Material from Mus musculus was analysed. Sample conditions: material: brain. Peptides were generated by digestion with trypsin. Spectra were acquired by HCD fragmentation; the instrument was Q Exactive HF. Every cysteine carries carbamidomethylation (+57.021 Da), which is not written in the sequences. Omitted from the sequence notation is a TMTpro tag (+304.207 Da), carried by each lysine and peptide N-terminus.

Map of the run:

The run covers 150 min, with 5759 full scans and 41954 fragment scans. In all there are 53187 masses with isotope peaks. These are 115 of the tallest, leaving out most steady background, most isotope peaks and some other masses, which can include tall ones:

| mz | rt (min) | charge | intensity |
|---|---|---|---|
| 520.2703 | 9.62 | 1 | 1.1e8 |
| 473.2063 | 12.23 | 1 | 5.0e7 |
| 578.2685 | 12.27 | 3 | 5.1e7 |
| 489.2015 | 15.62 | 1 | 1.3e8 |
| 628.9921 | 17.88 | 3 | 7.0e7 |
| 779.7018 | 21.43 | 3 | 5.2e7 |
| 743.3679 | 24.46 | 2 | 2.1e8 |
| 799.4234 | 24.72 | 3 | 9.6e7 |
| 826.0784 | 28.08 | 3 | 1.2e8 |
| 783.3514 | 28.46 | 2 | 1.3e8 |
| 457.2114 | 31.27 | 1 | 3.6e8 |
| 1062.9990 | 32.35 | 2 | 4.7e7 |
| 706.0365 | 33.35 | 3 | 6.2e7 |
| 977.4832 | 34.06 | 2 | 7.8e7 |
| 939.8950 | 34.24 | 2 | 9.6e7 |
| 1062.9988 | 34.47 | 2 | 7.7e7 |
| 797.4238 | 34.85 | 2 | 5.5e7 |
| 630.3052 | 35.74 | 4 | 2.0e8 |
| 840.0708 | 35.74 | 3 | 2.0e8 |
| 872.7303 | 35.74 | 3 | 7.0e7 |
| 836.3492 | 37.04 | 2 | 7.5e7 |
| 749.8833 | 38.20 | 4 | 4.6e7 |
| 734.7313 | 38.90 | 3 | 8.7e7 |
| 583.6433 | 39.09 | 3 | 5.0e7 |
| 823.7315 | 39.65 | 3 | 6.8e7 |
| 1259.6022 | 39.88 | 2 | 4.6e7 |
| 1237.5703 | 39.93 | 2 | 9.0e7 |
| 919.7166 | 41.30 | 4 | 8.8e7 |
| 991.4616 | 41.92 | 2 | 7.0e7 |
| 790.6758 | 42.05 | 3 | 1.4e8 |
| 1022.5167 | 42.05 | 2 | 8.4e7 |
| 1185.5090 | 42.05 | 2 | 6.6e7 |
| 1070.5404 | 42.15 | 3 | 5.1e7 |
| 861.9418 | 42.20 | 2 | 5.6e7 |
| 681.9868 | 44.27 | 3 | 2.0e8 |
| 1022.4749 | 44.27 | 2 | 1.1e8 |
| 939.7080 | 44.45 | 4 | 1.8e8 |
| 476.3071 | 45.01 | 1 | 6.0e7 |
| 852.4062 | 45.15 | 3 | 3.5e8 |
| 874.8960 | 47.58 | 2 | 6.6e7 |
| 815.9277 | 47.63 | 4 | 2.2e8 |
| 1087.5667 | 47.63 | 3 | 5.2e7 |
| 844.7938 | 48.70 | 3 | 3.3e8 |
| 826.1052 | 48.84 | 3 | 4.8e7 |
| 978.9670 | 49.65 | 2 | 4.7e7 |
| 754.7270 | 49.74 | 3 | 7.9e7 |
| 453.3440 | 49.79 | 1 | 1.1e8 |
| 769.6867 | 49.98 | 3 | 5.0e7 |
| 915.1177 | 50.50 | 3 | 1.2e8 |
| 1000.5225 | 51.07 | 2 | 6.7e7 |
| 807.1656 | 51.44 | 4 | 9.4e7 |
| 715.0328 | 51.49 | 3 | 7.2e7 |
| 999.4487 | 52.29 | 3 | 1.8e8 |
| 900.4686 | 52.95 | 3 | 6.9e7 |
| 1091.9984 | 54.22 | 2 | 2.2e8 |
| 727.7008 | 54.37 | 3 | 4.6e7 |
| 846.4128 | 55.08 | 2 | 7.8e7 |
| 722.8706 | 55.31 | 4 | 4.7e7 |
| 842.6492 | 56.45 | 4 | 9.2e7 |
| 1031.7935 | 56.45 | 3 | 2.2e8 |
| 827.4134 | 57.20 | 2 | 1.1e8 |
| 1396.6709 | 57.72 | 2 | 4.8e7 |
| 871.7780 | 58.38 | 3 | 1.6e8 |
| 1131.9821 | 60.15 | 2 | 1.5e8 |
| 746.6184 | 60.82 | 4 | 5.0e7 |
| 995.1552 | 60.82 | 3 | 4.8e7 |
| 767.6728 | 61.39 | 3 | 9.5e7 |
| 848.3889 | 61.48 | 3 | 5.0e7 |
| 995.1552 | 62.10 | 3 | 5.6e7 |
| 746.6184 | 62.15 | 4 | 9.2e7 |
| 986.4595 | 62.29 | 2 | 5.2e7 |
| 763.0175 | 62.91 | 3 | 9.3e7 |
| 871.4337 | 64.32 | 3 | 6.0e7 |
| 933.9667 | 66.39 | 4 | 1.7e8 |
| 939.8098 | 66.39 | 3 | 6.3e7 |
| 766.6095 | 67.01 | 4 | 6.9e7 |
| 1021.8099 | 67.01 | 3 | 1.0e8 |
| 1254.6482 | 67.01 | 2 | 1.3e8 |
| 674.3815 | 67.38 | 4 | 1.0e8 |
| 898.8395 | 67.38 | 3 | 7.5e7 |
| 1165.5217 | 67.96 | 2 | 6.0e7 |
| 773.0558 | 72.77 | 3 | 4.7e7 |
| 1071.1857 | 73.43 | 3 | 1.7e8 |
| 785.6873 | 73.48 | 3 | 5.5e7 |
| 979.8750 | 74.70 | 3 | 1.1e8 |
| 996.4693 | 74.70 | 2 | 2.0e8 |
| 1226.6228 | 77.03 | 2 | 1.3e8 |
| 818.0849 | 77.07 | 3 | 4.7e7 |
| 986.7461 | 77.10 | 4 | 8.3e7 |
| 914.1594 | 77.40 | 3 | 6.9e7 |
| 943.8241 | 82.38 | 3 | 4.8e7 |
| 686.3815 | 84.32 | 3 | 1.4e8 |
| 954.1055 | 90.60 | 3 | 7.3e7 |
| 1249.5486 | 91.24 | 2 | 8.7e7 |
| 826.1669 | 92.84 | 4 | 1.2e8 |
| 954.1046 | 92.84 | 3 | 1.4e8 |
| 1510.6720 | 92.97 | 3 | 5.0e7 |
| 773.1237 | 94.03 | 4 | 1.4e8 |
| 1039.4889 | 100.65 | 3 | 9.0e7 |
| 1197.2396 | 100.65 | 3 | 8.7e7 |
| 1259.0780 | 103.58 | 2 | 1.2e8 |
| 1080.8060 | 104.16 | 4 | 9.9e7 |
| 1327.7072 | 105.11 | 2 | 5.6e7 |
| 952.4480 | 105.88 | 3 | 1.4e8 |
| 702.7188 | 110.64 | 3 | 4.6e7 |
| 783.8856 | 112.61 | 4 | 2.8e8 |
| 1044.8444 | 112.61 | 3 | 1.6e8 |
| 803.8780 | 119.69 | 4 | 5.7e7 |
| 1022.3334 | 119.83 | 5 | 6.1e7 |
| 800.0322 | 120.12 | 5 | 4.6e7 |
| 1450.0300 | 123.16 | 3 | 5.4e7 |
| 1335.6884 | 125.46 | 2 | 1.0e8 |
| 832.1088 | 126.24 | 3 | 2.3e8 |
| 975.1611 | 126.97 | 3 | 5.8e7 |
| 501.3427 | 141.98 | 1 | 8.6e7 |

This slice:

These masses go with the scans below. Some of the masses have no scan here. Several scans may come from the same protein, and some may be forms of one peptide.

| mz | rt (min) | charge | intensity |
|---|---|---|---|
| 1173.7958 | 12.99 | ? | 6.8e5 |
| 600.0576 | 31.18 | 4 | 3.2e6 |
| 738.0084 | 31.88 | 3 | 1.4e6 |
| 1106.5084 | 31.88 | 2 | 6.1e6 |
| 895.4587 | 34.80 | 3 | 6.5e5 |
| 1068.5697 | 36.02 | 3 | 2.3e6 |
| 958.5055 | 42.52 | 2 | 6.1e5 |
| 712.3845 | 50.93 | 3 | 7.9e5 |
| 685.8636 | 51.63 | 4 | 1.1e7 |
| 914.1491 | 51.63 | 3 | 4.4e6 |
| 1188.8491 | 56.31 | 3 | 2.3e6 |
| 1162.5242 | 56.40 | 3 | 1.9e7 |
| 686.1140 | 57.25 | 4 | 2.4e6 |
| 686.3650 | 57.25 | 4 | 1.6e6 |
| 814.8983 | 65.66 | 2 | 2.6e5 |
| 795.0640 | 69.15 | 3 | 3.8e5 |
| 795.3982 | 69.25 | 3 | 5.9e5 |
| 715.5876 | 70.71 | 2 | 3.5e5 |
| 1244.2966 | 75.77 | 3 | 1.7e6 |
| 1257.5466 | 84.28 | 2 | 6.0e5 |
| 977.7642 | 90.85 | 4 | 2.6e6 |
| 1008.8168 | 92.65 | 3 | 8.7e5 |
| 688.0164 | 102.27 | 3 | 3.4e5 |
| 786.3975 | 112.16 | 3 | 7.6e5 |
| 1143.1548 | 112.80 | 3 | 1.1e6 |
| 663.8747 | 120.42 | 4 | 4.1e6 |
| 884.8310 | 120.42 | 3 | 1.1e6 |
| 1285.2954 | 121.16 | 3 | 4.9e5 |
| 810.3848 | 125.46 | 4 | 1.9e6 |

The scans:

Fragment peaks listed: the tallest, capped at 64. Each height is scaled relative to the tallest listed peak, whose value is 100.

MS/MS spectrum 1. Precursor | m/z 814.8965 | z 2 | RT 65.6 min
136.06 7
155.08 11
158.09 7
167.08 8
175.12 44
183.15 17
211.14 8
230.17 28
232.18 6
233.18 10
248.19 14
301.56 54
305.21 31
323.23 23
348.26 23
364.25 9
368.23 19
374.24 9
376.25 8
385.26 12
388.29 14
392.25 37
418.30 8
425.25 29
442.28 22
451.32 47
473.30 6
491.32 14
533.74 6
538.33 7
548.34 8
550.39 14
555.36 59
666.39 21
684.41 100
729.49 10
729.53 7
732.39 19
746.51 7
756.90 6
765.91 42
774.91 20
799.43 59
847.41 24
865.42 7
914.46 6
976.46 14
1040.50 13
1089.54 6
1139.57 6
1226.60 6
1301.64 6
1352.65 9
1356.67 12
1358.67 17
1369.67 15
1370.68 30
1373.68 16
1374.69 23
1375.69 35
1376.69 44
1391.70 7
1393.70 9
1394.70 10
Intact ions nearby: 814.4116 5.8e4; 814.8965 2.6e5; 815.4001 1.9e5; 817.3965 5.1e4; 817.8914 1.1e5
Fragment annotation: 155.08 (GP internal), 158.09 (y1-NH3), 175.12 (y1), 183.15 (PI-CO internal), 211.14 (PI internal), 305.21 (whole tag), 364.25 (a1), 368.23 (y3-NH3), 385.26 (y3), 392.25 (b1), 425.25 (y4-NH3), 442.28 (y4), 473.30 (b2-H2O), 491.32 (b2), 538.33 (y5-NH3), 548.34 (b3), 555.36 (y5), 666.39 (y6-H2O), 684.41 (y6), 732.39 (b5-H3PO4), 765.91 (precursor-H3PO4++), 799.43 (y7), 847.41 (b6-H3PO4), 914.46 (y8), 976.46 (b7-H3PO4), 1040.50 (y10-H3PO4), 1089.54 (b8-H3PO4), 1139.57 (y11-H3PO4)
Peptide candidates:
1. SVGS[+79.9663]DDELGPIR: 99%

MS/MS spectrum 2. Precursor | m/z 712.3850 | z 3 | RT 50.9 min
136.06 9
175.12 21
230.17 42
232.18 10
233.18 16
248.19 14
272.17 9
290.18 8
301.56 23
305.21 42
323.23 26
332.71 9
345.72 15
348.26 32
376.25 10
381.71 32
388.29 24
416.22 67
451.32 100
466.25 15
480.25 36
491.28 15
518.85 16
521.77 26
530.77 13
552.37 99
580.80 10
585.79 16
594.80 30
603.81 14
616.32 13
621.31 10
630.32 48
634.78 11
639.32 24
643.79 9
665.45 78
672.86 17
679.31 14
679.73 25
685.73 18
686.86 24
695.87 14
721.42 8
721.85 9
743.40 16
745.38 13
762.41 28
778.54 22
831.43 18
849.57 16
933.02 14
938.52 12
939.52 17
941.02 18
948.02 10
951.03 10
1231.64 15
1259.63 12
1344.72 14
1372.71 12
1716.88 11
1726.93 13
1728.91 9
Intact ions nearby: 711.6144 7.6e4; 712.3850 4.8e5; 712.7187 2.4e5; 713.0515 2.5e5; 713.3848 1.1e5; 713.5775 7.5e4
Fragment annotation: 305.21 (whole tag), 381.71 (b4++), 416.22 (b5-H3PO4++), 451.32 (y1), 480.25 (b6-H3PO4++), 491.28 (b2), 530.77 (b7-H3PO4++), 552.37 (y2), 594.80 (b8-H3PO4++), 630.32 (b9-H3PO4++), 634.78 (b8-H2O++), 643.79 (b8++), 665.45 (y3), 679.31 (b9++), 679.73 (precursor-H3PO4+++), 686.86 (b10-H3PO4++), 743.40 (b11-H3PO4++), 745.38 (b4-NH3), 762.41 (b4), 778.54 (y4), 831.43 (b5-H3PO4), 849.57 (y5), 1259.63 (b9-H3PO4), 1372.71 (b10-H3PO4)
Peptide candidates:
1. GERDS[+79.9663]QTQAILTK: 99%

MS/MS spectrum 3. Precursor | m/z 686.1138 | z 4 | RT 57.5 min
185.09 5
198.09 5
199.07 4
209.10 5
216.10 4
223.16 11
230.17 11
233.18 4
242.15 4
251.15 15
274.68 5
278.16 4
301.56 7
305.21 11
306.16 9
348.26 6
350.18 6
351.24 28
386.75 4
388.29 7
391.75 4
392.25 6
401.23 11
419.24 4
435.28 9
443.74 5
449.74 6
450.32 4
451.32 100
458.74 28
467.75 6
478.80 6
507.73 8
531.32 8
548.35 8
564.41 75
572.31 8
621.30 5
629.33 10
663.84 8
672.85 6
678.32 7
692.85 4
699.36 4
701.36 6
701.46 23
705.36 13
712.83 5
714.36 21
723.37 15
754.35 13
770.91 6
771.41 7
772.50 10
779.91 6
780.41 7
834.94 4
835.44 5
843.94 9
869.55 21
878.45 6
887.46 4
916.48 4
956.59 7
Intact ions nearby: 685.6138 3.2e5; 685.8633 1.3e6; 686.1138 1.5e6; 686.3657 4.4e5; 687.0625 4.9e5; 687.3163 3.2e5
Fragment annotation: 185.09 (PS internal), 198.09 (QS-H2O internal), 209.10 (AH internal), 216.10 (QS internal), 223.16 (HL-CO internal), 242.15 (LQ internal), 251.15 (HL internal), 274.68 (b2++), 305.21 (whole tag), 306.16 (PAH internal), 351.24 (y3++), 386.75 (y4++), 392.25 (b1), 401.23 (b5-H3PO4++), 419.24 (PAHL internal), 435.28 (y5++), 451.32 (y1), 458.74 (b6-H3PO4++), 478.80 (y6++), 507.73 (b6++), 531.32 (b2-NH3), 548.35 (b2), 564.41 (y2), 572.31 (b8-H3PO4++), 621.30 (b8++), 629.33 (b9-H3PO4++), 672.85 (b10-H3PO4++), 678.32 (b9++), 701.46 (y3), 712.83 (b10-H2O++), 723.37 (b11-H3PO4++), 772.50 (y4), 779.91 (b12-H3PO4++), 780.41 (b12-H3PO4++ isotope), 843.94 (b13-H3PO4++), 869.55 (y5), 887.46 (b14-H3PO4++), 916.48 (b6-H3PO4), 956.59 (y6)
Peptide candidates:
1. SRPSS[+79.9663]DLNNSTLQSPAHLK isolated at M+1: 55%
2. SRPS[+79.9663]SDLNNSTLQSPAHLK isolated at M+1: 45%

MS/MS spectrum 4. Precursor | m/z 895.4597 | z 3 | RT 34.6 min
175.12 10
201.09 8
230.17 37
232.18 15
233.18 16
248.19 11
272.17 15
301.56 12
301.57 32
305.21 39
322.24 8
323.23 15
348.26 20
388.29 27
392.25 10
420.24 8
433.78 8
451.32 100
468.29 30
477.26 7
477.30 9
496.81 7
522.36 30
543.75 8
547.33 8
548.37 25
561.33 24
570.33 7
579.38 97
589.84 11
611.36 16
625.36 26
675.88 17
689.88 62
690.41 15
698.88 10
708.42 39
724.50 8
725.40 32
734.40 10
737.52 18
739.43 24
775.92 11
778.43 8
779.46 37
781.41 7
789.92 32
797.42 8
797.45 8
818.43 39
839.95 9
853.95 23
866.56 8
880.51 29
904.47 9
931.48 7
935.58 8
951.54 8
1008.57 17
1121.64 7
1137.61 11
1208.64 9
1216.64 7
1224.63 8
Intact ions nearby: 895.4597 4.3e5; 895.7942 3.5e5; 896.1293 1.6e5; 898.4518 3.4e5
Fragment annotation: 201.09 (AE internal), 305.21 (whole tag), 433.78 (b2++), 451.32 (y1), 468.29 (b3-H3PO4++), 496.81 (b4-H3PO4++), 522.36 (y2), 561.33 (b5-H3PO4++), 579.38 (y3), 589.84 (b6-H3PO4++), 625.36 (b7-H3PO4++), 689.88 (b8-H3PO4++), 690.41 (y4-H2O), 708.42 (y4), 725.40 (b9-H3PO4++), 737.52 (b1), 779.46 (y5), 789.92 (b10-H3PO4++), 818.43 (b11-H3PO4++), 853.95 (b12-H3PO4++), 866.56 (b2), 880.51 (y6), 904.47 (b13-H3PO4++), 935.58 (b3-H3PO4), 951.54 (y7), 1008.57 (y8), 1121.64 (b5-H3PO4), 1137.61 (y9), 1208.64 (y10)
Peptide candidates:
1. KES[+79.9663]GEGAEAEGATAEGAK: 99%

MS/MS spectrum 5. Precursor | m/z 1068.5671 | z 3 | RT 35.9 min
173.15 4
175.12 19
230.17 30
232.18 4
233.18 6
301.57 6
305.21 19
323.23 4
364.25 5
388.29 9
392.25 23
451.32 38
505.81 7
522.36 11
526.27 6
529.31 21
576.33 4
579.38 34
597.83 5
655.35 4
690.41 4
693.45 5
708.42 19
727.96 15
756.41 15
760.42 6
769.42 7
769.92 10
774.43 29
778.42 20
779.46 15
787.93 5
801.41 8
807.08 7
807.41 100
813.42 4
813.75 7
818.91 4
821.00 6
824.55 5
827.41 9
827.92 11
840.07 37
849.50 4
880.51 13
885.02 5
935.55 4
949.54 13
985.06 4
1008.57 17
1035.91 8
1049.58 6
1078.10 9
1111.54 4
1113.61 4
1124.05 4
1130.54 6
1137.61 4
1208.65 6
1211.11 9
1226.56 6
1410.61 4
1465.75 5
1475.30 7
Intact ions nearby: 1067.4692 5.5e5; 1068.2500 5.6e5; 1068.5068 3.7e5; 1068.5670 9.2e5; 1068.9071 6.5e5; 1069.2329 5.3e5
Compared with scan 4, the neutral mass is about 519.32 Da heavier. Shared peaks include scan 4's y2, y3, y4, y5, y6, y8, y9 and y10. Shifted by that mass, divided by the ion's charge: scan 4's b2++ to 693.45 (b4++ here).
Fragment annotation: 305.21 (whole tag), 364.25 (a1), 392.25 (b1), 451.32 (y1), 522.36 (y2), 579.38 (y3), 690.41 (y4-H2O), 693.45 (b4++), 708.42 (y4), 727.96 (b5-H3PO4++), 779.46 (y5), 821.00 (b7-H3PO4++), 824.55 (b2), 849.50 (b8-H3PO4++), 880.51 (y6), 885.02 (b9-H3PO4++), 949.54 (b10-H3PO4++), 985.06 (b11-H3PO4++), 1008.57 (y8), 1035.91 (precursor-H3PO4+++), 1049.58 (b12-H3PO4++), 1078.10 (b13-H3PO4++), 1113.61 (b14-H3PO4++), 1137.61 (y9), 1208.65 (y10), 1465.75 (y13)
Peptide candidates:
1. SKKES[+79.9663]GEGAEAEGATAEGAK: 99%

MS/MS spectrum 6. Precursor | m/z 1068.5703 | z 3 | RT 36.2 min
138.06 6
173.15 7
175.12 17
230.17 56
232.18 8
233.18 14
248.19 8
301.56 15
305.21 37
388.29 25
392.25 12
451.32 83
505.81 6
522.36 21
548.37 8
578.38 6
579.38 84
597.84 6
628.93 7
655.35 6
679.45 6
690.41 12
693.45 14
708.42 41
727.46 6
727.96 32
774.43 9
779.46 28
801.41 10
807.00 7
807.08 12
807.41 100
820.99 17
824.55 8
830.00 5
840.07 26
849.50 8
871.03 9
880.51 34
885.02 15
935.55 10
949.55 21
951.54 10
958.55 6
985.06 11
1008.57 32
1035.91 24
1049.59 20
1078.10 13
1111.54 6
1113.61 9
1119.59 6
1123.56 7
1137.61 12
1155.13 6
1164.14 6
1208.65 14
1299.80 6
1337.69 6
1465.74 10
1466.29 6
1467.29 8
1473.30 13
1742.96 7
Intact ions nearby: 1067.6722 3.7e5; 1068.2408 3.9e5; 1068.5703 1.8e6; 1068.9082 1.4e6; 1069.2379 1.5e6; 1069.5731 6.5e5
Same precursor as scan 5 and at about the same time. The peaks in common include scan 5's y3, y4, y5, y6, y8, y9, y10 and y13.
Fragment annotation: 305.21 (whole tag), 392.25 (b1), 451.32 (y1), 522.36 (y2), 579.38 (y3), 628.93 (b3++), 690.41 (y4-H2O), 693.45 (b4++), 708.42 (y4), 727.96 (b5-H3PO4++), 779.46 (y5), 820.99 (b7-H3PO4++), 824.55 (b2), 849.50 (b8-H3PO4++), 880.51 (y6), 885.02 (b9-H3PO4++), 949.55 (b10-H3PO4++), 951.54 (y7), 985.06 (b11-H3PO4++), 1008.57 (y8), 1035.91 (precursor-H3PO4+++), 1049.59 (b12-H3PO4++), 1078.10 (b13-H3PO4++), 1113.61 (b14-H3PO4++), 1119.59 (y9-H2O), 1137.61 (y9), 1164.14 (b15-H3PO4++), 1208.65 (y10), 1337.69 (y11), 1465.74 (y13)
Peptide candidates:
1. SKKES[+79.9663]GEGAEAEGATAEGAK: 99%

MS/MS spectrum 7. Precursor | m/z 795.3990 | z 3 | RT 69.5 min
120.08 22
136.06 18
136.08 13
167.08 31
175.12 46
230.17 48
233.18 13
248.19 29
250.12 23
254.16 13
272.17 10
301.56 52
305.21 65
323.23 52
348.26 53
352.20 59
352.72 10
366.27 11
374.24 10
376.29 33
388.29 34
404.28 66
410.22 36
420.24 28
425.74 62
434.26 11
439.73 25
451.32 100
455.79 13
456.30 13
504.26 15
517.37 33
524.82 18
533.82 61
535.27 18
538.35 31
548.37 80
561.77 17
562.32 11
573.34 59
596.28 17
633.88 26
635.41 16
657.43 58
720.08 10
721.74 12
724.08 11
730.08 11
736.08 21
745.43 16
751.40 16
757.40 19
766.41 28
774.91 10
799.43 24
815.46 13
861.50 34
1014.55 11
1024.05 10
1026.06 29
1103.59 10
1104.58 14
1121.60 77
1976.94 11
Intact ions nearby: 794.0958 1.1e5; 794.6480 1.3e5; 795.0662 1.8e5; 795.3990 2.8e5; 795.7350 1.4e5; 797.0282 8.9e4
Fragment annotation: 175.12 (y1), 305.21 (whole tag), 376.29 (a1), 404.28 (b1), 455.79 (b6-H3PO4++), 456.30 (b6-H3PO4++ isotope), 517.37 (b2), 573.34 (y5), 657.43 (b4-H3PO4), 799.43 (y7), 1103.59 (y10-H2O), 1121.60 (y10), 1976.94 (b15-H2O)
Peptide candidates:
1. VLAS[+79.9663]PRSS[+79.9663]PPQPEPSTLR isolated at M+1: 80%
2. VLAS[+79.9663]PRS[+79.9663]SPPQPEPSTLR isolated at M+1: 10%

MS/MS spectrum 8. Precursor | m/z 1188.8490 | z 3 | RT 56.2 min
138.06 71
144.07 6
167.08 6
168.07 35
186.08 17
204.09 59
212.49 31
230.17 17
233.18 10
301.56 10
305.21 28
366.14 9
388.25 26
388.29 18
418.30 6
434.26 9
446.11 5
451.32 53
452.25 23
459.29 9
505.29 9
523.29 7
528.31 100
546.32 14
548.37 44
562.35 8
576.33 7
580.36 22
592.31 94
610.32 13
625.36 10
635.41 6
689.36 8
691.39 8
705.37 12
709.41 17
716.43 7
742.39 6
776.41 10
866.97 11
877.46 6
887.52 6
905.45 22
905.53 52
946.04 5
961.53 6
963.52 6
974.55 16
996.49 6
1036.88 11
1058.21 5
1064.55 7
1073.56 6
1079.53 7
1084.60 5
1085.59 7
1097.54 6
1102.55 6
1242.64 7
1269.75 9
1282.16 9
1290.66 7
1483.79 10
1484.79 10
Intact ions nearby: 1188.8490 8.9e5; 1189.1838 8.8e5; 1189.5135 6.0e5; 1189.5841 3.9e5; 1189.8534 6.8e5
Fragment annotation: no ion series assigned
Peptide candidates: none found

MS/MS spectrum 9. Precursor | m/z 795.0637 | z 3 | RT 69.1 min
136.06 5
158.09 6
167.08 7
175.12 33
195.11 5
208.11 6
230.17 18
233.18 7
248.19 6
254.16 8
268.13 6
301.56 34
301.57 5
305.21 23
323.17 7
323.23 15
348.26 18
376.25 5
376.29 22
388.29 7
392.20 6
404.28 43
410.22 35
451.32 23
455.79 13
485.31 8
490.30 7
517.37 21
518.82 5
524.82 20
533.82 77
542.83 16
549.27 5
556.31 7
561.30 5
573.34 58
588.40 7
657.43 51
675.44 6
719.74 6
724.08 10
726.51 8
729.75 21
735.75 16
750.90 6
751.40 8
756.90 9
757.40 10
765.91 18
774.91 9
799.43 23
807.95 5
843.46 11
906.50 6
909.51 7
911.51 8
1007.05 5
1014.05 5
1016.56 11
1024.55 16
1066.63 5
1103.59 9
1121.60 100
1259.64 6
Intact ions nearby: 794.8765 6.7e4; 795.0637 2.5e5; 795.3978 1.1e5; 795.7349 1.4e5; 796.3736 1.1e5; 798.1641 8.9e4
Fragment annotation: 158.09 (y1-NH3), 175.12 (y1), 195.11 (PP internal), 254.16 (PR internal), 305.21 (whole tag), 323.17 (PPQ internal), 376.29 (a1), 404.28 (b1), 455.79 (b6-H3PO4++), 517.37 (b2), 549.27 (PPQPE internal), 556.31 (y5-NH3), 561.30 (y10++), 573.34 (y5), 588.40 (b3), 657.43 (b4-H3PO4), 765.91 (y14-H3PO4++), 799.43 (y7), 1024.55 (y9), 1103.59 (y10-H2O), 1121.60 (y10)
Peptide candidates:
1. VLAS[+79.9663]PRSS[+79.9663]PPQPEPSTLR: 85%
2. VLAS[+79.9663]PRS[+79.9663]SPPQPEPSTLR: 10%

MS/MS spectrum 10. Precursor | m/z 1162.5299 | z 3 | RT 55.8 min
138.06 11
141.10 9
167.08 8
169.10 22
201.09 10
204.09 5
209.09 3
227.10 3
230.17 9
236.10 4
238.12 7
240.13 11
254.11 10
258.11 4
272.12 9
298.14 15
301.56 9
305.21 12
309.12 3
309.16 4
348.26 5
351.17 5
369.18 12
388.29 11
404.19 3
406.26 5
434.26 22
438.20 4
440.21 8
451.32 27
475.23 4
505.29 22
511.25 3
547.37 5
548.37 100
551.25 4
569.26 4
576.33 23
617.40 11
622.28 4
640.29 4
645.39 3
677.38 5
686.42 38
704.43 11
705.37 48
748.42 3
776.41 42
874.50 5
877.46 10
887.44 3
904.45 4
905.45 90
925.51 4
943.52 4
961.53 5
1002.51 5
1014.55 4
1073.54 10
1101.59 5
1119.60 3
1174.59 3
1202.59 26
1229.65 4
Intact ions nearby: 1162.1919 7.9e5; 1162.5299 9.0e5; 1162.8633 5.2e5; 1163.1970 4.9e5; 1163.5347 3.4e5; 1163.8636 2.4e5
Fragment annotation: 141.10 (PA-CO internal), 169.10 (PA internal), 201.09 (AE internal), 209.09 (EP-H2O internal), 227.10 (EP internal), 240.13 (PAA internal), 254.11 (AAE-H2O internal), 258.11 (AEG internal), 272.12 (AAE internal), 298.14 (AEP internal), 305.21 (whole tag), 369.18 (AEPA internal), 406.26 (a1), 434.26 (b1), 440.21 (PAAEA internal), 451.32 (y1), 505.29 (b2), 548.37 (y2), 569.26 (PAAEAE internal), 576.33 (b3), 617.40 (y3-H3PO4), 677.38 (a4), 704.43 (y4-H3PO4), 705.37 (b4), 748.42 (a5), 776.41 (b5), 877.46 (a6), 887.44 (b6-H2O), 905.45 (b6), 1002.51 (b7), 1073.54 (b8), 1174.59 (a9), 1202.59 (b9)
Peptide candidates:
1. EAAEAEPAEPSS[+79.9663]PAAEAEGASASSTSS[+79.9663]PK isolated at M+1: 30%
2. EAAEAEPAEPSSPAAEAEGASASS[+79.9663]TSS[+79.9663]PK isolated at M+1: 15%
3. EAAEAEPAEPSSPAAEAEGASAS[+79.9663]STSS[+79.9663]PK isolated at M+1: 10%
4. EAAEAEPAEPSSPAAEAEGASASST[+79.9663]SS[+79.9663]PK isolated at M+1: 10%

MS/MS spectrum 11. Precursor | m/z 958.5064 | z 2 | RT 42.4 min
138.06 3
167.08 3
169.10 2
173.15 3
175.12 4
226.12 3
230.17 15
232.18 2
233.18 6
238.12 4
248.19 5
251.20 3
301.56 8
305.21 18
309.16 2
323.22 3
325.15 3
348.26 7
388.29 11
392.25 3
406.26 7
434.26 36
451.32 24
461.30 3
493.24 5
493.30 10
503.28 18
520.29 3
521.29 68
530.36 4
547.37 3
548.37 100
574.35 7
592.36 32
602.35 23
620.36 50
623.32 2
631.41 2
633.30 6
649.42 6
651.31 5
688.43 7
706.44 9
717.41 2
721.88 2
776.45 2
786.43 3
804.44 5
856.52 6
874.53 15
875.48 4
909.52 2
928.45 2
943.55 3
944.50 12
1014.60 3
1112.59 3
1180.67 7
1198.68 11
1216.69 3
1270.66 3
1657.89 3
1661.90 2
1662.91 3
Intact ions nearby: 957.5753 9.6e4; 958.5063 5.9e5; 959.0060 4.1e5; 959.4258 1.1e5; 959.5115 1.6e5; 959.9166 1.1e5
Fragment annotation: 169.10 (PA internal), 226.12 (PAG internal), 305.21 (whole tag), 406.26 (a1), 434.26 (b1), 451.32 (y1), 493.30 (a2), 503.28 (b2-H2O), 521.29 (b2), 530.36 (y2-H2O), 548.37 (y2), 592.36 (a3), 602.35 (b3-H2O), 620.36 (b3), 631.41 (y3-H2O), 649.42 (y3), 688.43 (y4-H2O), 706.44 (y4), 717.41 (b4), 776.45 (a5), 786.43 (b5-H2O), 804.44 (b5), 856.52 (y6-H2O), 874.53 (y6), 875.48 (b6), 909.52 (precursor-H3PO4++), 943.55 (y7-H3PO4), 944.50 (b7-H3PO4), 1014.60 (y8-H3PO4), 1112.59 (b9-H3PO4), 1198.68 (y10-H3PO4), 1270.66 (b11-H3PO4)
Peptide candidates:
1. ESVPSAS[+79.9663]PAGTPK: 99%

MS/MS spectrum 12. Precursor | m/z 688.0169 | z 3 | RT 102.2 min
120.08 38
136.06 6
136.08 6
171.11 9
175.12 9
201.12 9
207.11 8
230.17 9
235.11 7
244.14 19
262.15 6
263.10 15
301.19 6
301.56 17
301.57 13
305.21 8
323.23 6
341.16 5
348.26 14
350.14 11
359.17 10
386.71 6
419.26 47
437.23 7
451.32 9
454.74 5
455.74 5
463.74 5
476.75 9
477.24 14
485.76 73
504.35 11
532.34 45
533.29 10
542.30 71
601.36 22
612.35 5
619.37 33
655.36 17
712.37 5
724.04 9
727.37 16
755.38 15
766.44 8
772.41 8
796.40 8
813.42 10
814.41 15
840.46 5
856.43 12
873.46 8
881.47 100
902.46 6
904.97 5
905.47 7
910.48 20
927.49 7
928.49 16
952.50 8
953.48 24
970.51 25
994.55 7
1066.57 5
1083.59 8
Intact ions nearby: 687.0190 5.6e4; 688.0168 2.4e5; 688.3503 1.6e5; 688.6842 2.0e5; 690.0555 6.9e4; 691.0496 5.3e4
Fragment annotation: 120.08 (imm(F)), 175.12 (y1), 201.12 (LS internal), 207.11 (SF-CO internal), 235.11 (SF internal), 244.14 (y2-H3PO4), 263.10 (FD internal), 305.21 (whole tag), 350.14 (SFD internal), 359.17 (y3-H3PO4), 386.71 (y7-H3PO4++), 419.26 (b1), 437.23 (y8-H3PO4++), 485.76 (y9-H3PO4++), 504.35 (a2), 532.34 (b2), 542.30 (y10-H3PO4++), 601.36 (b3-H2O), 612.35 (PTGSLR internal), 619.37 (b3), 655.36 (precursor-H3PO4+++), 766.44 (b4), 772.41 (y7-H3PO4), 873.46 (y8-H3PO4), 881.47 (b5), 970.51 (y9-H3PO4), 994.55 (b6), 1083.59 (y10-H3PO4)
Peptide candidates:
1. NLSFDIPTGSLRDS[+79.9663]R: 90%
2. NLSFDIPTGS[+79.9663]LRDSR: 10%

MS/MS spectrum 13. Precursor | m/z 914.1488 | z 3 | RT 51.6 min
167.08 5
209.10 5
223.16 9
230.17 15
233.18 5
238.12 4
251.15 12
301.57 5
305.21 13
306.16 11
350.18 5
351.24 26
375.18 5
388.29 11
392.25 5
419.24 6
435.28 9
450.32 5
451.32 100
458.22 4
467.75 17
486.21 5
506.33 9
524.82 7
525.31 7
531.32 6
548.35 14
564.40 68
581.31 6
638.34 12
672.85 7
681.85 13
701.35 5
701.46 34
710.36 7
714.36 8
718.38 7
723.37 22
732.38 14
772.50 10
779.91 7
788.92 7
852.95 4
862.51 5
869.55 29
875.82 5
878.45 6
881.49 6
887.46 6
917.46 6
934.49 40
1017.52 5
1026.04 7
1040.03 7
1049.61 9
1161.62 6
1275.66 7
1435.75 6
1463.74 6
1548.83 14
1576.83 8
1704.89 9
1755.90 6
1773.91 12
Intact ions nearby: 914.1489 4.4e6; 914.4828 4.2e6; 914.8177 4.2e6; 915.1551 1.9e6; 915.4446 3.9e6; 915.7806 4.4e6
Fragment annotation: 209.10 (AH internal), 223.16 (HL-CO internal), 251.15 (HL internal), 305.21 (whole tag), 306.16 (PAH internal), 351.24 (y3++), 392.25 (b1), 419.24 (PAHL internal), 435.28 (y5++), 451.32 (y1), 467.75 (b6++), 531.32 (b2-NH3), 548.35 (b2), 564.40 (y2), 581.31 (b8++), 638.34 (b9++), 672.85 (b10-H2O++), 681.85 (b10++), 701.46 (y3), 723.37 (b11-H2O++), 732.38 (b11++), 772.50 (y4), 779.91 (b12-H2O++), 788.92 (b12++), 852.95 (b13++), 869.55 (y5), 881.49 (precursor-H3PO4+++), 887.46 (b14-H3PO4++), 917.46 (b6-NH3), 934.49 (b6), 1040.03 (b17-H3PO4++), 1161.62 (b8), 1275.66 (b9), 1435.75 (a11), 1463.74 (b11), 1548.83 (a12), 1576.83 (b12), 1704.89 (b13), 1773.91 (b14-H3PO4)
Peptide candidates:
1. SRPSSDLNNSTLQS[+79.9663]PAHLK: 99%

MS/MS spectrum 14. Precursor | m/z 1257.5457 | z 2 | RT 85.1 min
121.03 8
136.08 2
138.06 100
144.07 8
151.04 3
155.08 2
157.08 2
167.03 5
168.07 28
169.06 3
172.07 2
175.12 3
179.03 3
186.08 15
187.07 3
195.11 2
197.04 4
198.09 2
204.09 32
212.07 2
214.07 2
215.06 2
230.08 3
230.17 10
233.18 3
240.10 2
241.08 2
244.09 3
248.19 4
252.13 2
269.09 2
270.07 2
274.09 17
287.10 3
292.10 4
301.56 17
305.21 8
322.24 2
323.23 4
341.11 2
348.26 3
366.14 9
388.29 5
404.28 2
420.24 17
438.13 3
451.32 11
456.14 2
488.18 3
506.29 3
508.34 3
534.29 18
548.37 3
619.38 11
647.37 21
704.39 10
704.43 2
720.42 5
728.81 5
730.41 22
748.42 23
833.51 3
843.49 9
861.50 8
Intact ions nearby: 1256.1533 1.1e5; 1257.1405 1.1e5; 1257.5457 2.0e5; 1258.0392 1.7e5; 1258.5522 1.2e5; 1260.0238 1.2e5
Fragment annotation: no ion series assigned
Peptide candidates: unassigned

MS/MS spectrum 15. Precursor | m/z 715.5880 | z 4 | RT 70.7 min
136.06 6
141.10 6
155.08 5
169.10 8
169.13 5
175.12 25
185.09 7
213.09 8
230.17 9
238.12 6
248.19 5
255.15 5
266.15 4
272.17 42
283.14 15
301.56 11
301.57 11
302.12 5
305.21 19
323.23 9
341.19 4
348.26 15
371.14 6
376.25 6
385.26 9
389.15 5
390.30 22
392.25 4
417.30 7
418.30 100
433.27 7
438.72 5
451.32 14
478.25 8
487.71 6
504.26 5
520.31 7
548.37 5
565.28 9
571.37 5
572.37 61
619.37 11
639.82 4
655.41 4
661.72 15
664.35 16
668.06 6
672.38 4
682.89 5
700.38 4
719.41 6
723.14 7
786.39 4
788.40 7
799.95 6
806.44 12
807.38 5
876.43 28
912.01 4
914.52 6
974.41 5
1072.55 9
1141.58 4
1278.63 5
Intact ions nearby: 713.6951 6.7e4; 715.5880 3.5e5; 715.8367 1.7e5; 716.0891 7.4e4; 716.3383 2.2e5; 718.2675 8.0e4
Fragment annotation: 141.10 (PA-CO internal), 155.08 (PG internal), 169.10 (PA internal), 175.12 (y1), 185.09 (SP internal), 213.09 (PD internal), 255.15 (y2-NH3), 272.17 (y2), 283.14 (PAN internal), 302.12 (PGM[+15.9949] internal), 305.21 (whole tag), 341.19 (y3-H3PO4), 389.15 (PGM[+15.9949]S internal), 390.30 (a1), 418.30 (b1), 438.72 (y8-H3PO4++), 478.25 (y4-H3PO4), 487.71 (y8++), 565.28 (y5-H3PO4), 572.37 (b3), 655.41 (b4-CH4SO), 664.35 (y6-H3PO4), 719.41 (b4), 806.44 (b5), 876.43 (y8-H3PO4), 974.41 (y8), 1072.55 (y10-H3PO4)
Peptide candidates:
1. LPGM[+15.9949]SPANPSLHS[+79.9663]PVPDVSHS[+79.9663]PR: 90%

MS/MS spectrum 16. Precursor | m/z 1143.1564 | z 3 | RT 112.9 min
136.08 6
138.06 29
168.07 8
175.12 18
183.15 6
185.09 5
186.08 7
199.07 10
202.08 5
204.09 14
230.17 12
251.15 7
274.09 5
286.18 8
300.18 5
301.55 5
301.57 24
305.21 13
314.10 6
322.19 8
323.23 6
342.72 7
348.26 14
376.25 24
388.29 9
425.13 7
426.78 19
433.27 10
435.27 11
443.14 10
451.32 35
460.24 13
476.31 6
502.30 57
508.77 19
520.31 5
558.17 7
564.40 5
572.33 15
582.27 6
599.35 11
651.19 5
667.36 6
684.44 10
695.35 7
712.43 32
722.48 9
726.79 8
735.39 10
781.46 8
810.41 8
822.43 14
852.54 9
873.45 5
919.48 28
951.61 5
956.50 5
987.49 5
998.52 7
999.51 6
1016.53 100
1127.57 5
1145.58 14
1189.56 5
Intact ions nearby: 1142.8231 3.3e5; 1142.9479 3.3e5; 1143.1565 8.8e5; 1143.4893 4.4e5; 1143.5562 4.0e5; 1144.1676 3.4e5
Fragment annotation: 136.08 (imm(Y)), 175.12 (y1), 185.09 (PS internal), 251.15 (HL internal), 305.21 (whole tag), 322.19 (y2), 348.26 (a1), 376.25 (b1), 433.27 (b2), 435.27 (y3), 460.24 (y7++), 502.30 (b3-H3PO4), 508.77 (y8++), 572.33 (y4), 582.27 (b3-H2O), 599.35 (b4-H3PO4), 695.35 (PPSYHL internal), 712.43 (b5-H3PO4), 735.39 (y5), 810.41 (b5), 822.43 (y6), 919.48 (y7), 987.49 (b7-H3PO4), 998.52 (y8-H2O), 999.51 (y8-NH3), 1016.53 (y8), 1127.57 (y9-H2O), 1145.58 (y9)
Peptide candidates:
1. AGS[+79.9663]PLCN[+0.9840]S[+79.9663]NLQDSEEDVEPPSYHLFR isolated at M+1: 80%
2. AGS[+79.9663]PLCNS[+79.9663]N[+0.9840]LQDSEEDVEPPSYHLFR isolated at M+1: 5%

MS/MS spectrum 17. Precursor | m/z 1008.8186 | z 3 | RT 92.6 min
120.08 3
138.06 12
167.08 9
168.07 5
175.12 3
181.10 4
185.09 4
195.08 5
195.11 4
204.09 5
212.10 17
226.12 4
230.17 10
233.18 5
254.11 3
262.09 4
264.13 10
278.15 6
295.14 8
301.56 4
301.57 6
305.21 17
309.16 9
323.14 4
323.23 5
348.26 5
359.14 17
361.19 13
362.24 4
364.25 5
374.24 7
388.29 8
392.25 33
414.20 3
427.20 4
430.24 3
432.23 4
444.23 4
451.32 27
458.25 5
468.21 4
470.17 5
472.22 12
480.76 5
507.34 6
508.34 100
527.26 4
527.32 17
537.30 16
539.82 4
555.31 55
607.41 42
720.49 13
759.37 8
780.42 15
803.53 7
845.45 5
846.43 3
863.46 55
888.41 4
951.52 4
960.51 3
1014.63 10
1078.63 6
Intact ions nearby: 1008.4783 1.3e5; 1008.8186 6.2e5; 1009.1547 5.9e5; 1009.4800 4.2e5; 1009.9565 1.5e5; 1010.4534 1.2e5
Fragment annotation: 167.08 (PS-H2O internal), 185.09 (PS internal), 195.11 (PP internal), 212.10 (PN internal), 226.12 (PQ internal), 262.09 (NM[+15.9949] internal), 305.21 (whole tag), 359.14 (PNM[+15.9949] internal), 364.25 (a1), 392.25 (b1), 451.32 (y1), 472.22 (PNM[+15.9949]L internal), 508.34 (y2), 527.32 (a2), 537.30 (b2-H2O), 539.82 (y7++), 555.31 (b2), 607.41 (y3), 720.49 (y4), 780.42 (b4), 803.53 (y5-CH4SO), 863.46 (b5-H3PO4), 960.51 (b6-H3PO4), 1014.63 (y7-CH4SO), 1078.63 (y7)
Peptide candidates:
1. SYPQT[+79.9663]PPPS[+79.9663]PSVDEPNM[+15.9949]LVGK: 80%
2. SYPQT[+79.9663]PPPSPS[+79.9663]VDEPNM[+15.9949]LVGK: 20%

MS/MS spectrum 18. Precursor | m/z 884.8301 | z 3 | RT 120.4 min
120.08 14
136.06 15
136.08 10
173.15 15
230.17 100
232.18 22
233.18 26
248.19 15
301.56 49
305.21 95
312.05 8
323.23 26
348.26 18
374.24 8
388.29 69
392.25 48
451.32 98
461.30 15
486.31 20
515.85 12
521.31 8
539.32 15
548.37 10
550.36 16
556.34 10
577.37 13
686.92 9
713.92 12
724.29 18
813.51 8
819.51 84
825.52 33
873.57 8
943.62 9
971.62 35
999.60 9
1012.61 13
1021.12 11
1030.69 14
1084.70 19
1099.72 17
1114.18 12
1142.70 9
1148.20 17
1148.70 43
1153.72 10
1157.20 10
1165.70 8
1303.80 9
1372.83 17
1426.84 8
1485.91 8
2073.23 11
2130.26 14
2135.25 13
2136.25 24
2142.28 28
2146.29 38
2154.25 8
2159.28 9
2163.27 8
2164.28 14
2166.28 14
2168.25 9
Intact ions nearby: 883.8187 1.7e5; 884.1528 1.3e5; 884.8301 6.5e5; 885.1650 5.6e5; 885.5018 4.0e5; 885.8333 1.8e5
Fragment annotation: 120.08 (imm(F)), 305.21 (whole tag), 392.25 (b1), 451.32 (y1), 486.31 (b3++), 515.85 (y3++), 521.31 (b2-H2O), 539.32 (b2), 550.36 (y4-H3PO4++), 577.37 (b5-H3PO4++), 943.62 (a3), 971.62 (b3), 1030.69 (y3), 1084.70 (b4), 1099.72 (y4-H3PO4), 1153.72 (b5-H3PO4), 1303.80 (y6-H3PO4), 2163.27 (y10-H3PO4), 2164.28 (y10-H3PO4 isotope)
Peptide candidates:
1. SFKLS[+79.9663]GFS[+79.9663]FKK: 99%

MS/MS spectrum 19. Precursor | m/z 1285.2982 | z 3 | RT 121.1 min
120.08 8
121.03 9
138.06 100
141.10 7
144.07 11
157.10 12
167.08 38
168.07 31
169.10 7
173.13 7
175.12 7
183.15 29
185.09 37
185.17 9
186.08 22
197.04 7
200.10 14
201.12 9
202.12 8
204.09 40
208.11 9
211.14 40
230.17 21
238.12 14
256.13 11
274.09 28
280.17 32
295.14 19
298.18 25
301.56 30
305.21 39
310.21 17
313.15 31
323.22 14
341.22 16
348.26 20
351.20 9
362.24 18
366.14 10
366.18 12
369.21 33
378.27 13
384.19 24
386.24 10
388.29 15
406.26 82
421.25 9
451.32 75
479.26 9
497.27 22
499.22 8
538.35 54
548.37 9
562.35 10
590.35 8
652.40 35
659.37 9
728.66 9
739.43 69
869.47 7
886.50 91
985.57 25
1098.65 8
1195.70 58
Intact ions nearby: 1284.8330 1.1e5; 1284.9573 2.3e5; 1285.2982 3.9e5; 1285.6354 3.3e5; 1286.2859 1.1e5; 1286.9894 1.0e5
Fragment annotation: 120.08 (imm(F)), 238.12 (APS-H2O internal), 256.13 (APS internal), 280.17 (PSL-H2O internal), 295.14 (PSQ-H2O internal), 298.18 (PSL internal), 305.21 (whole tag), 310.21 (PLV internal), 313.15 (PSQ internal), 369.21 (APSL internal), 378.27 (a1), 384.19 (PSQA internal), 406.26 (b1), 451.32 (y1), 497.27 (PSLAQ internal), 538.35 (y2), 562.35 (a3), 590.35 (b3), 652.40 (y3), 659.37 (b4-H3PO4), 739.43 (y4), 869.47 (y5-NH3), 886.50 (y5), 985.57 (y6), 1098.65 (y7), 1195.70 (y8)
Peptide candidates:
1. TPSS[+79.9663]M[+15.9949]ENDSSNLDPSQAPSLAQPLVFSNSK isolated at M+1: 45%
2. TPSSM[+15.9949]ENDS[+79.9663]SNLDPSQAPSLAQPLVFSNSK isolated at M+1: 15%
3. TPSSM[+15.9949]ENDSS[+79.9663]NLDPSQAPSLAQPLVFSNSK isolated at M+1: 10%
4. TPSSM[+15.9949]ENDSSNLDPSQAPS[+79.9663]LAQPLVFSNSK isolated at M+1: 5%

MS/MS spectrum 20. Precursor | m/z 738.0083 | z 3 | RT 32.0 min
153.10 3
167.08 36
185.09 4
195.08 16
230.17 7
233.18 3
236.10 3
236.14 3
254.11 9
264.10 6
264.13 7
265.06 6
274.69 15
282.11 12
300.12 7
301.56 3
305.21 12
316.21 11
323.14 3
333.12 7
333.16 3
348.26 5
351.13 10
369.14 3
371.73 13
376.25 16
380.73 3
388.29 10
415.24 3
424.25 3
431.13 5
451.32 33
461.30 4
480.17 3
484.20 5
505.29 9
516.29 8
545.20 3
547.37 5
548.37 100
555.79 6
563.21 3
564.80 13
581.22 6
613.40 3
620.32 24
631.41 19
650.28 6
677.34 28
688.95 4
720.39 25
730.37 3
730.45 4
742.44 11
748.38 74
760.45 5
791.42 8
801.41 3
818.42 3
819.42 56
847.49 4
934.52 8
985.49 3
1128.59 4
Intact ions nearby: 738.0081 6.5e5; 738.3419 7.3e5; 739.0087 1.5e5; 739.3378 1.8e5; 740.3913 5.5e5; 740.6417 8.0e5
Fragment annotation: 167.08 (PS-H2O internal), 185.09 (PS internal), 265.06 (PS[+79.9663] internal), 274.69 (y2++), 305.21 (whole tag), 316.21 (y3-H3PO4++), 348.26 (a1), 376.25 (b1), 380.73 (y4-H3PO4++), 424.25 (y5-H3PO4++), 451.32 (y1), 505.29 (b2), 516.29 (y7-H3PO4++), 548.37 (y2), 620.32 (b3), 631.41 (y3-H3PO4), 677.34 (b4), 720.39 (a5), 730.37 (b5-H2O), 748.38 (b5), 760.45 (y4-H3PO4), 791.42 (a6), 801.41 (b6-H2O), 819.42 (b6), 847.49 (y5-H3PO4), 934.52 (y6-H3PO4), 985.49 (b8-H3PO4)
Peptide candidates:
1. AEDGAAPS[+79.9663]PSSET[+79.9663]PK: 99%

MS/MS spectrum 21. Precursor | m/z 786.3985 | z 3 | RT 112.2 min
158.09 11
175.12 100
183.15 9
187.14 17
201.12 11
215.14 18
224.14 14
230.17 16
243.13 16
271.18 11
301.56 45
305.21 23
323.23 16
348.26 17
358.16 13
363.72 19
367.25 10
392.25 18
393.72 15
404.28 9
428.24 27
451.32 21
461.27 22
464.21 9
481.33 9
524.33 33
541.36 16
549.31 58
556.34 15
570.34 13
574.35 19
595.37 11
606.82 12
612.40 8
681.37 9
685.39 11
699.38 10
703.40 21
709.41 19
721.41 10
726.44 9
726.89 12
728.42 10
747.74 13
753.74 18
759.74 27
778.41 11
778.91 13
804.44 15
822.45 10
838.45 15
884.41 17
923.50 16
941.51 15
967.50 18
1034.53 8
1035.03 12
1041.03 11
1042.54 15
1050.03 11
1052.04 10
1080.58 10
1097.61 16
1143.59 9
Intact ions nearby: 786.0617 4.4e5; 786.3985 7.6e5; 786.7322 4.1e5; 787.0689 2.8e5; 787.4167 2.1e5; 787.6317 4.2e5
Fragment annotation: 158.09 (y1-NH3), 175.12 (y1), 187.14 (TL-CO internal), 215.14 (TL internal), 243.13 (LE internal), 271.18 (y4++), 305.21 (whole tag), 358.16 (LED internal), 363.72 (y6++), 367.25 (PLR internal), 392.25 (b1), 428.24 (y7++), 461.27 (b2-H3PO4), 524.33 (y4-NH3), 541.36 (y4), 549.31 (y9++), 574.35 (b3-H3PO4), 595.37 (y5-NH3), 606.82 (y10++), 612.40 (y5), 703.40 (b4-H3PO4), 709.41 (y6-NH3), 726.44 (y6), 778.41 (y13++), 778.91 (y13++ isotope), 804.44 (b5-H3PO4), 838.45 (y7-NH3), 884.41 (b5-H2O), 967.50 (y8-NH3), 1080.58 (y9-NH3), 1097.61 (y9)
Peptide candidates:
1. SS[+79.9663]LETLEDIEENAPLRR isolated at M+1: 90%
2. S[+79.9663]SLETLEDIEENAPLRR isolated at M+1: 5%

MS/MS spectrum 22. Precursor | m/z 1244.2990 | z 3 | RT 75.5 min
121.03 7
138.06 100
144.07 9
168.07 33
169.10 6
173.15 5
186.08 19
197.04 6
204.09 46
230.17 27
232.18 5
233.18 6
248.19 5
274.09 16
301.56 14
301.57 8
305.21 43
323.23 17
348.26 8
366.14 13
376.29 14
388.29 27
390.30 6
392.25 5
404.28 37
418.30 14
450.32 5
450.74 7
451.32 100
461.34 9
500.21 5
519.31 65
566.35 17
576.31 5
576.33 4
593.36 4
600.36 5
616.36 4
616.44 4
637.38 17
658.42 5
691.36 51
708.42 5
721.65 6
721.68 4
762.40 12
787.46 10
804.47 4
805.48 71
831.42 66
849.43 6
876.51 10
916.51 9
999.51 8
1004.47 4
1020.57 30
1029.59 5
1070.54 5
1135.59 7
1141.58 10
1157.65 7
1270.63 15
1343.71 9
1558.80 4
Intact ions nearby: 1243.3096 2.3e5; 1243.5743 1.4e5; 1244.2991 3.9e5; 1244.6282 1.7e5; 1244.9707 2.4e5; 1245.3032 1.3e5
Fragment annotation: 169.10 (PA internal), 305.21 (whole tag), 376.29 (a1), 404.28 (b1), 451.32 (y1), 519.31 (b2), 566.35 (y2), 576.33 (b3), 637.38 (y3), 658.42 (PGAK internal), 691.36 (b4), 708.42 (y4), 762.40 (b5), 787.46 (y5-H2O), 804.47 (KEEL internal), 805.48 (y5), 831.42 (b6-H3PO4), 876.51 (y6), 916.51 (PGAKEE internal), 999.51 (b8-H3PO4), 1020.57 (y8), 1070.54 (b9-H3PO4), 1141.58 (b10-H3PO4), 1270.63 (b11-H3PO4), 1343.71 (y22-H2O++), 1558.80 (y13-NH3)
Peptide candidates:
1. VN[+0.9840]GDAS[+79.9663]PAAAEPGAKEELQANGSAPAADK isolated at M+1: 90%

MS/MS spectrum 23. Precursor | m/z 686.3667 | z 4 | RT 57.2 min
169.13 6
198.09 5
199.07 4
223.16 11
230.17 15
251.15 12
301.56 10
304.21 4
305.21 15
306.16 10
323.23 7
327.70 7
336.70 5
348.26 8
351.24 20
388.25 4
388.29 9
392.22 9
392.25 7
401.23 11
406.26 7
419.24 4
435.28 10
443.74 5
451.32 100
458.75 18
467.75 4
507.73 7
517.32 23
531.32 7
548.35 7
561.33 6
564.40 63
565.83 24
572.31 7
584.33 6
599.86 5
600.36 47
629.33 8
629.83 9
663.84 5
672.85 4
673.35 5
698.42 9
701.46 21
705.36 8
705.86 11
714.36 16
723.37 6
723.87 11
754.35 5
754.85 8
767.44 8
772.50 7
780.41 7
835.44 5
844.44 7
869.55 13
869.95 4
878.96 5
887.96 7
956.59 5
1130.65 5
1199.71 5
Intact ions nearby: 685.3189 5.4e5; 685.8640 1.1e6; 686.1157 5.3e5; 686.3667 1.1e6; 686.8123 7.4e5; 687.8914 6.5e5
Fragment annotation: 223.16 (HL-CO internal), 251.15 (HL internal), 305.21 (whole tag), 306.16 (PAH internal), 351.24 (y3++), 392.25 (b1), 401.23 (b5-H3PO4++), 419.24 (PAHL internal), 435.28 (y5++), 451.32 (y1), 458.75 (b6-H3PO4++), 507.73 (b6++), 531.32 (b2-NH3), 548.35 (b2), 564.40 (y2), 572.31 (b8-H3PO4++), 629.33 (b9-H3PO4++), 629.83 (b9-H3PO4++ isotope), 672.85 (b10-H3PO4++), 673.35 (b10-H3PO4++ isotope), 701.46 (y3), 723.37 (b11-H3PO4++), 723.87 (b11-H3PO4++ isotope), 772.50 (y4), 869.55 (y5), 956.59 (y6)
Peptide candidates:
1. SRPSS[+79.9663]DLNNSTLQSPAHLK isolated at M+2: 60%
2. SRPS[+79.9663]SDLNNSTLQSPAHLK isolated at M+2: 35%

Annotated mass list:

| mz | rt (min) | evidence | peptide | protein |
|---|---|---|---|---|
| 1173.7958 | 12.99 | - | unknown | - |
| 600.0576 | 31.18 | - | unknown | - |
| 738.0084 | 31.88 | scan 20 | AEDGAAPS[+79.9663]PSSET[+79.9663]PK | Marcks |
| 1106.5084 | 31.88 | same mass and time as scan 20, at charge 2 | AEDGAAPS[+79.9663]PSSET[+79.9663]PK | Marcks |
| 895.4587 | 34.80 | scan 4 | KES[+79.9663]GEGAEAEGATAEGAK | Marcks |
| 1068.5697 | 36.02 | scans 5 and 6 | SKKES[+79.9663]GEGAEAEGATAEGAK | Marcks |
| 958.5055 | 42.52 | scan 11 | ESVPSAS[+79.9663]PAGTPK | Vps13d |
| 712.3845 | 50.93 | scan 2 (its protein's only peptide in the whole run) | GERDS[+79.9663]QTQAILTK | Gps1 (rests on one peptide) |
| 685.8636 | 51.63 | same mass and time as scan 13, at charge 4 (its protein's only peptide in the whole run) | SRPSSDLNNSTLQS[+79.9663]PAHLK | Mark1 (rests on one peptide) |
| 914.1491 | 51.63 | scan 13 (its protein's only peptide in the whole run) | SRPSSDLNNSTLQS[+79.9663]PAHLK | Mark1 (rests on one peptide) |
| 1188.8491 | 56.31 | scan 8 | unknown | - |
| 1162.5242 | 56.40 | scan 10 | EAAEAEPAEPSS[+79.9663]PAAEAEGASASSTSS[+79.9663]PK isolated at M+1 (only a guess) | Marcks, if the peptide is right |
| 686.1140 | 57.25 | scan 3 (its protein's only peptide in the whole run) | SRPSS[+79.9663]DLNNSTLQSPAHLK isolated at M+1 (site uncertain) | Mark1 (rests on one peptide) |
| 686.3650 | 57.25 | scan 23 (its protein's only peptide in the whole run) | SRPSS[+79.9663]DLNNSTLQSPAHLK isolated at M+2 (site uncertain) | Mark1 (rests on one peptide) |
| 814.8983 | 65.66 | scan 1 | SVGS[+79.9663]DDELGPIR | Arhgap35 |
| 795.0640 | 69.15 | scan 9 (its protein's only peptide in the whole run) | VLAS[+79.9663]PRSS[+79.9663]PPQPEPSTLR (site uncertain) | Zscan18 (rests on one peptide) |
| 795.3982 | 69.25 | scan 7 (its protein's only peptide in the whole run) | VLAS[+79.9663]PRSS[+79.9663]PPQPEPSTLR isolated at M+1 (site uncertain) | Zscan18 (rests on one peptide) |
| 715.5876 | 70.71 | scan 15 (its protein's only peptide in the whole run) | LPGM[+15.9949]SPANPSLHS[+79.9663]PVPDVSHS[+79.9663]PR | Med14 (rests on one peptide) |
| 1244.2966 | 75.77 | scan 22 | VN[+0.9840]GDAS[+79.9663]PAAAEPGAKEELQANGSAPAADK isolated at M+1 | Marcks |
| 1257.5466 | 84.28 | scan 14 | unknown | - |
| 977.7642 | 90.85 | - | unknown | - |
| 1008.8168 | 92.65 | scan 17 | SYPQT[+79.9663]PPPS[+79.9663]PSVDEPNM[+15.9949]LVGK (site uncertain) | Vps13d |
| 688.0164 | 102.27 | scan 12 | NLSFDIPTGSLRDS[+79.9663]R (site uncertain) | Vps13d |
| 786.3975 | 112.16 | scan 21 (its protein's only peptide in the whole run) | SS[+79.9663]LETLEDIEENAPLRR isolated at M+1 (site uncertain) | Cables1 (rests on one peptide) |
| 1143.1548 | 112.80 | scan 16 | AGS[+79.9663]PLCN[+0.9840]S[+79.9663]NLQDSEEDVEPPSYHLFR isolated at M+1 (uncertain) | Arhgap35 |
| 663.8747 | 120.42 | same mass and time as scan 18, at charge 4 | SFKLS[+79.9663]GFS[+79.9663]FKK | Marcks |
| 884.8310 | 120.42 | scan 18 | SFKLS[+79.9663]GFS[+79.9663]FKK | Marcks |
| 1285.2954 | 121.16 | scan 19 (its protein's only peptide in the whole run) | TPSS[+79.9663]M[+15.9949]ENDSSNLDPSQAPSLAQPLVFSNSK isolated at M+1 (only a guess) | Ubap2l, if the peptide is right (rests on one peptide) |
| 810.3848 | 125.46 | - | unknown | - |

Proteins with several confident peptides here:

- Scans 1 and 16: 2 peptides of Rho GTPase-activating protein 35 (Arhgap35, Q91YM2). These scans cover residues 973-998 and 1176-1187 of its 1499 residues.
- Scans 4, 5, 6, 18, 20 and 22: 5 peptides of Myristoylated alanine-rich C-kinase substrate (Marcks, P26645). These scans cover residues 41-69, 131-145 and 156-186 of its 309 residues. Scan 10 may belong here too.
- Scans 11, 12 and 17: 3 peptides of Vacuolar protein sorting 13D (Vps13d, B1ART2). These scans cover residues 1026-1040, 1758-1778 and 2074-2086 of its 4390 residues.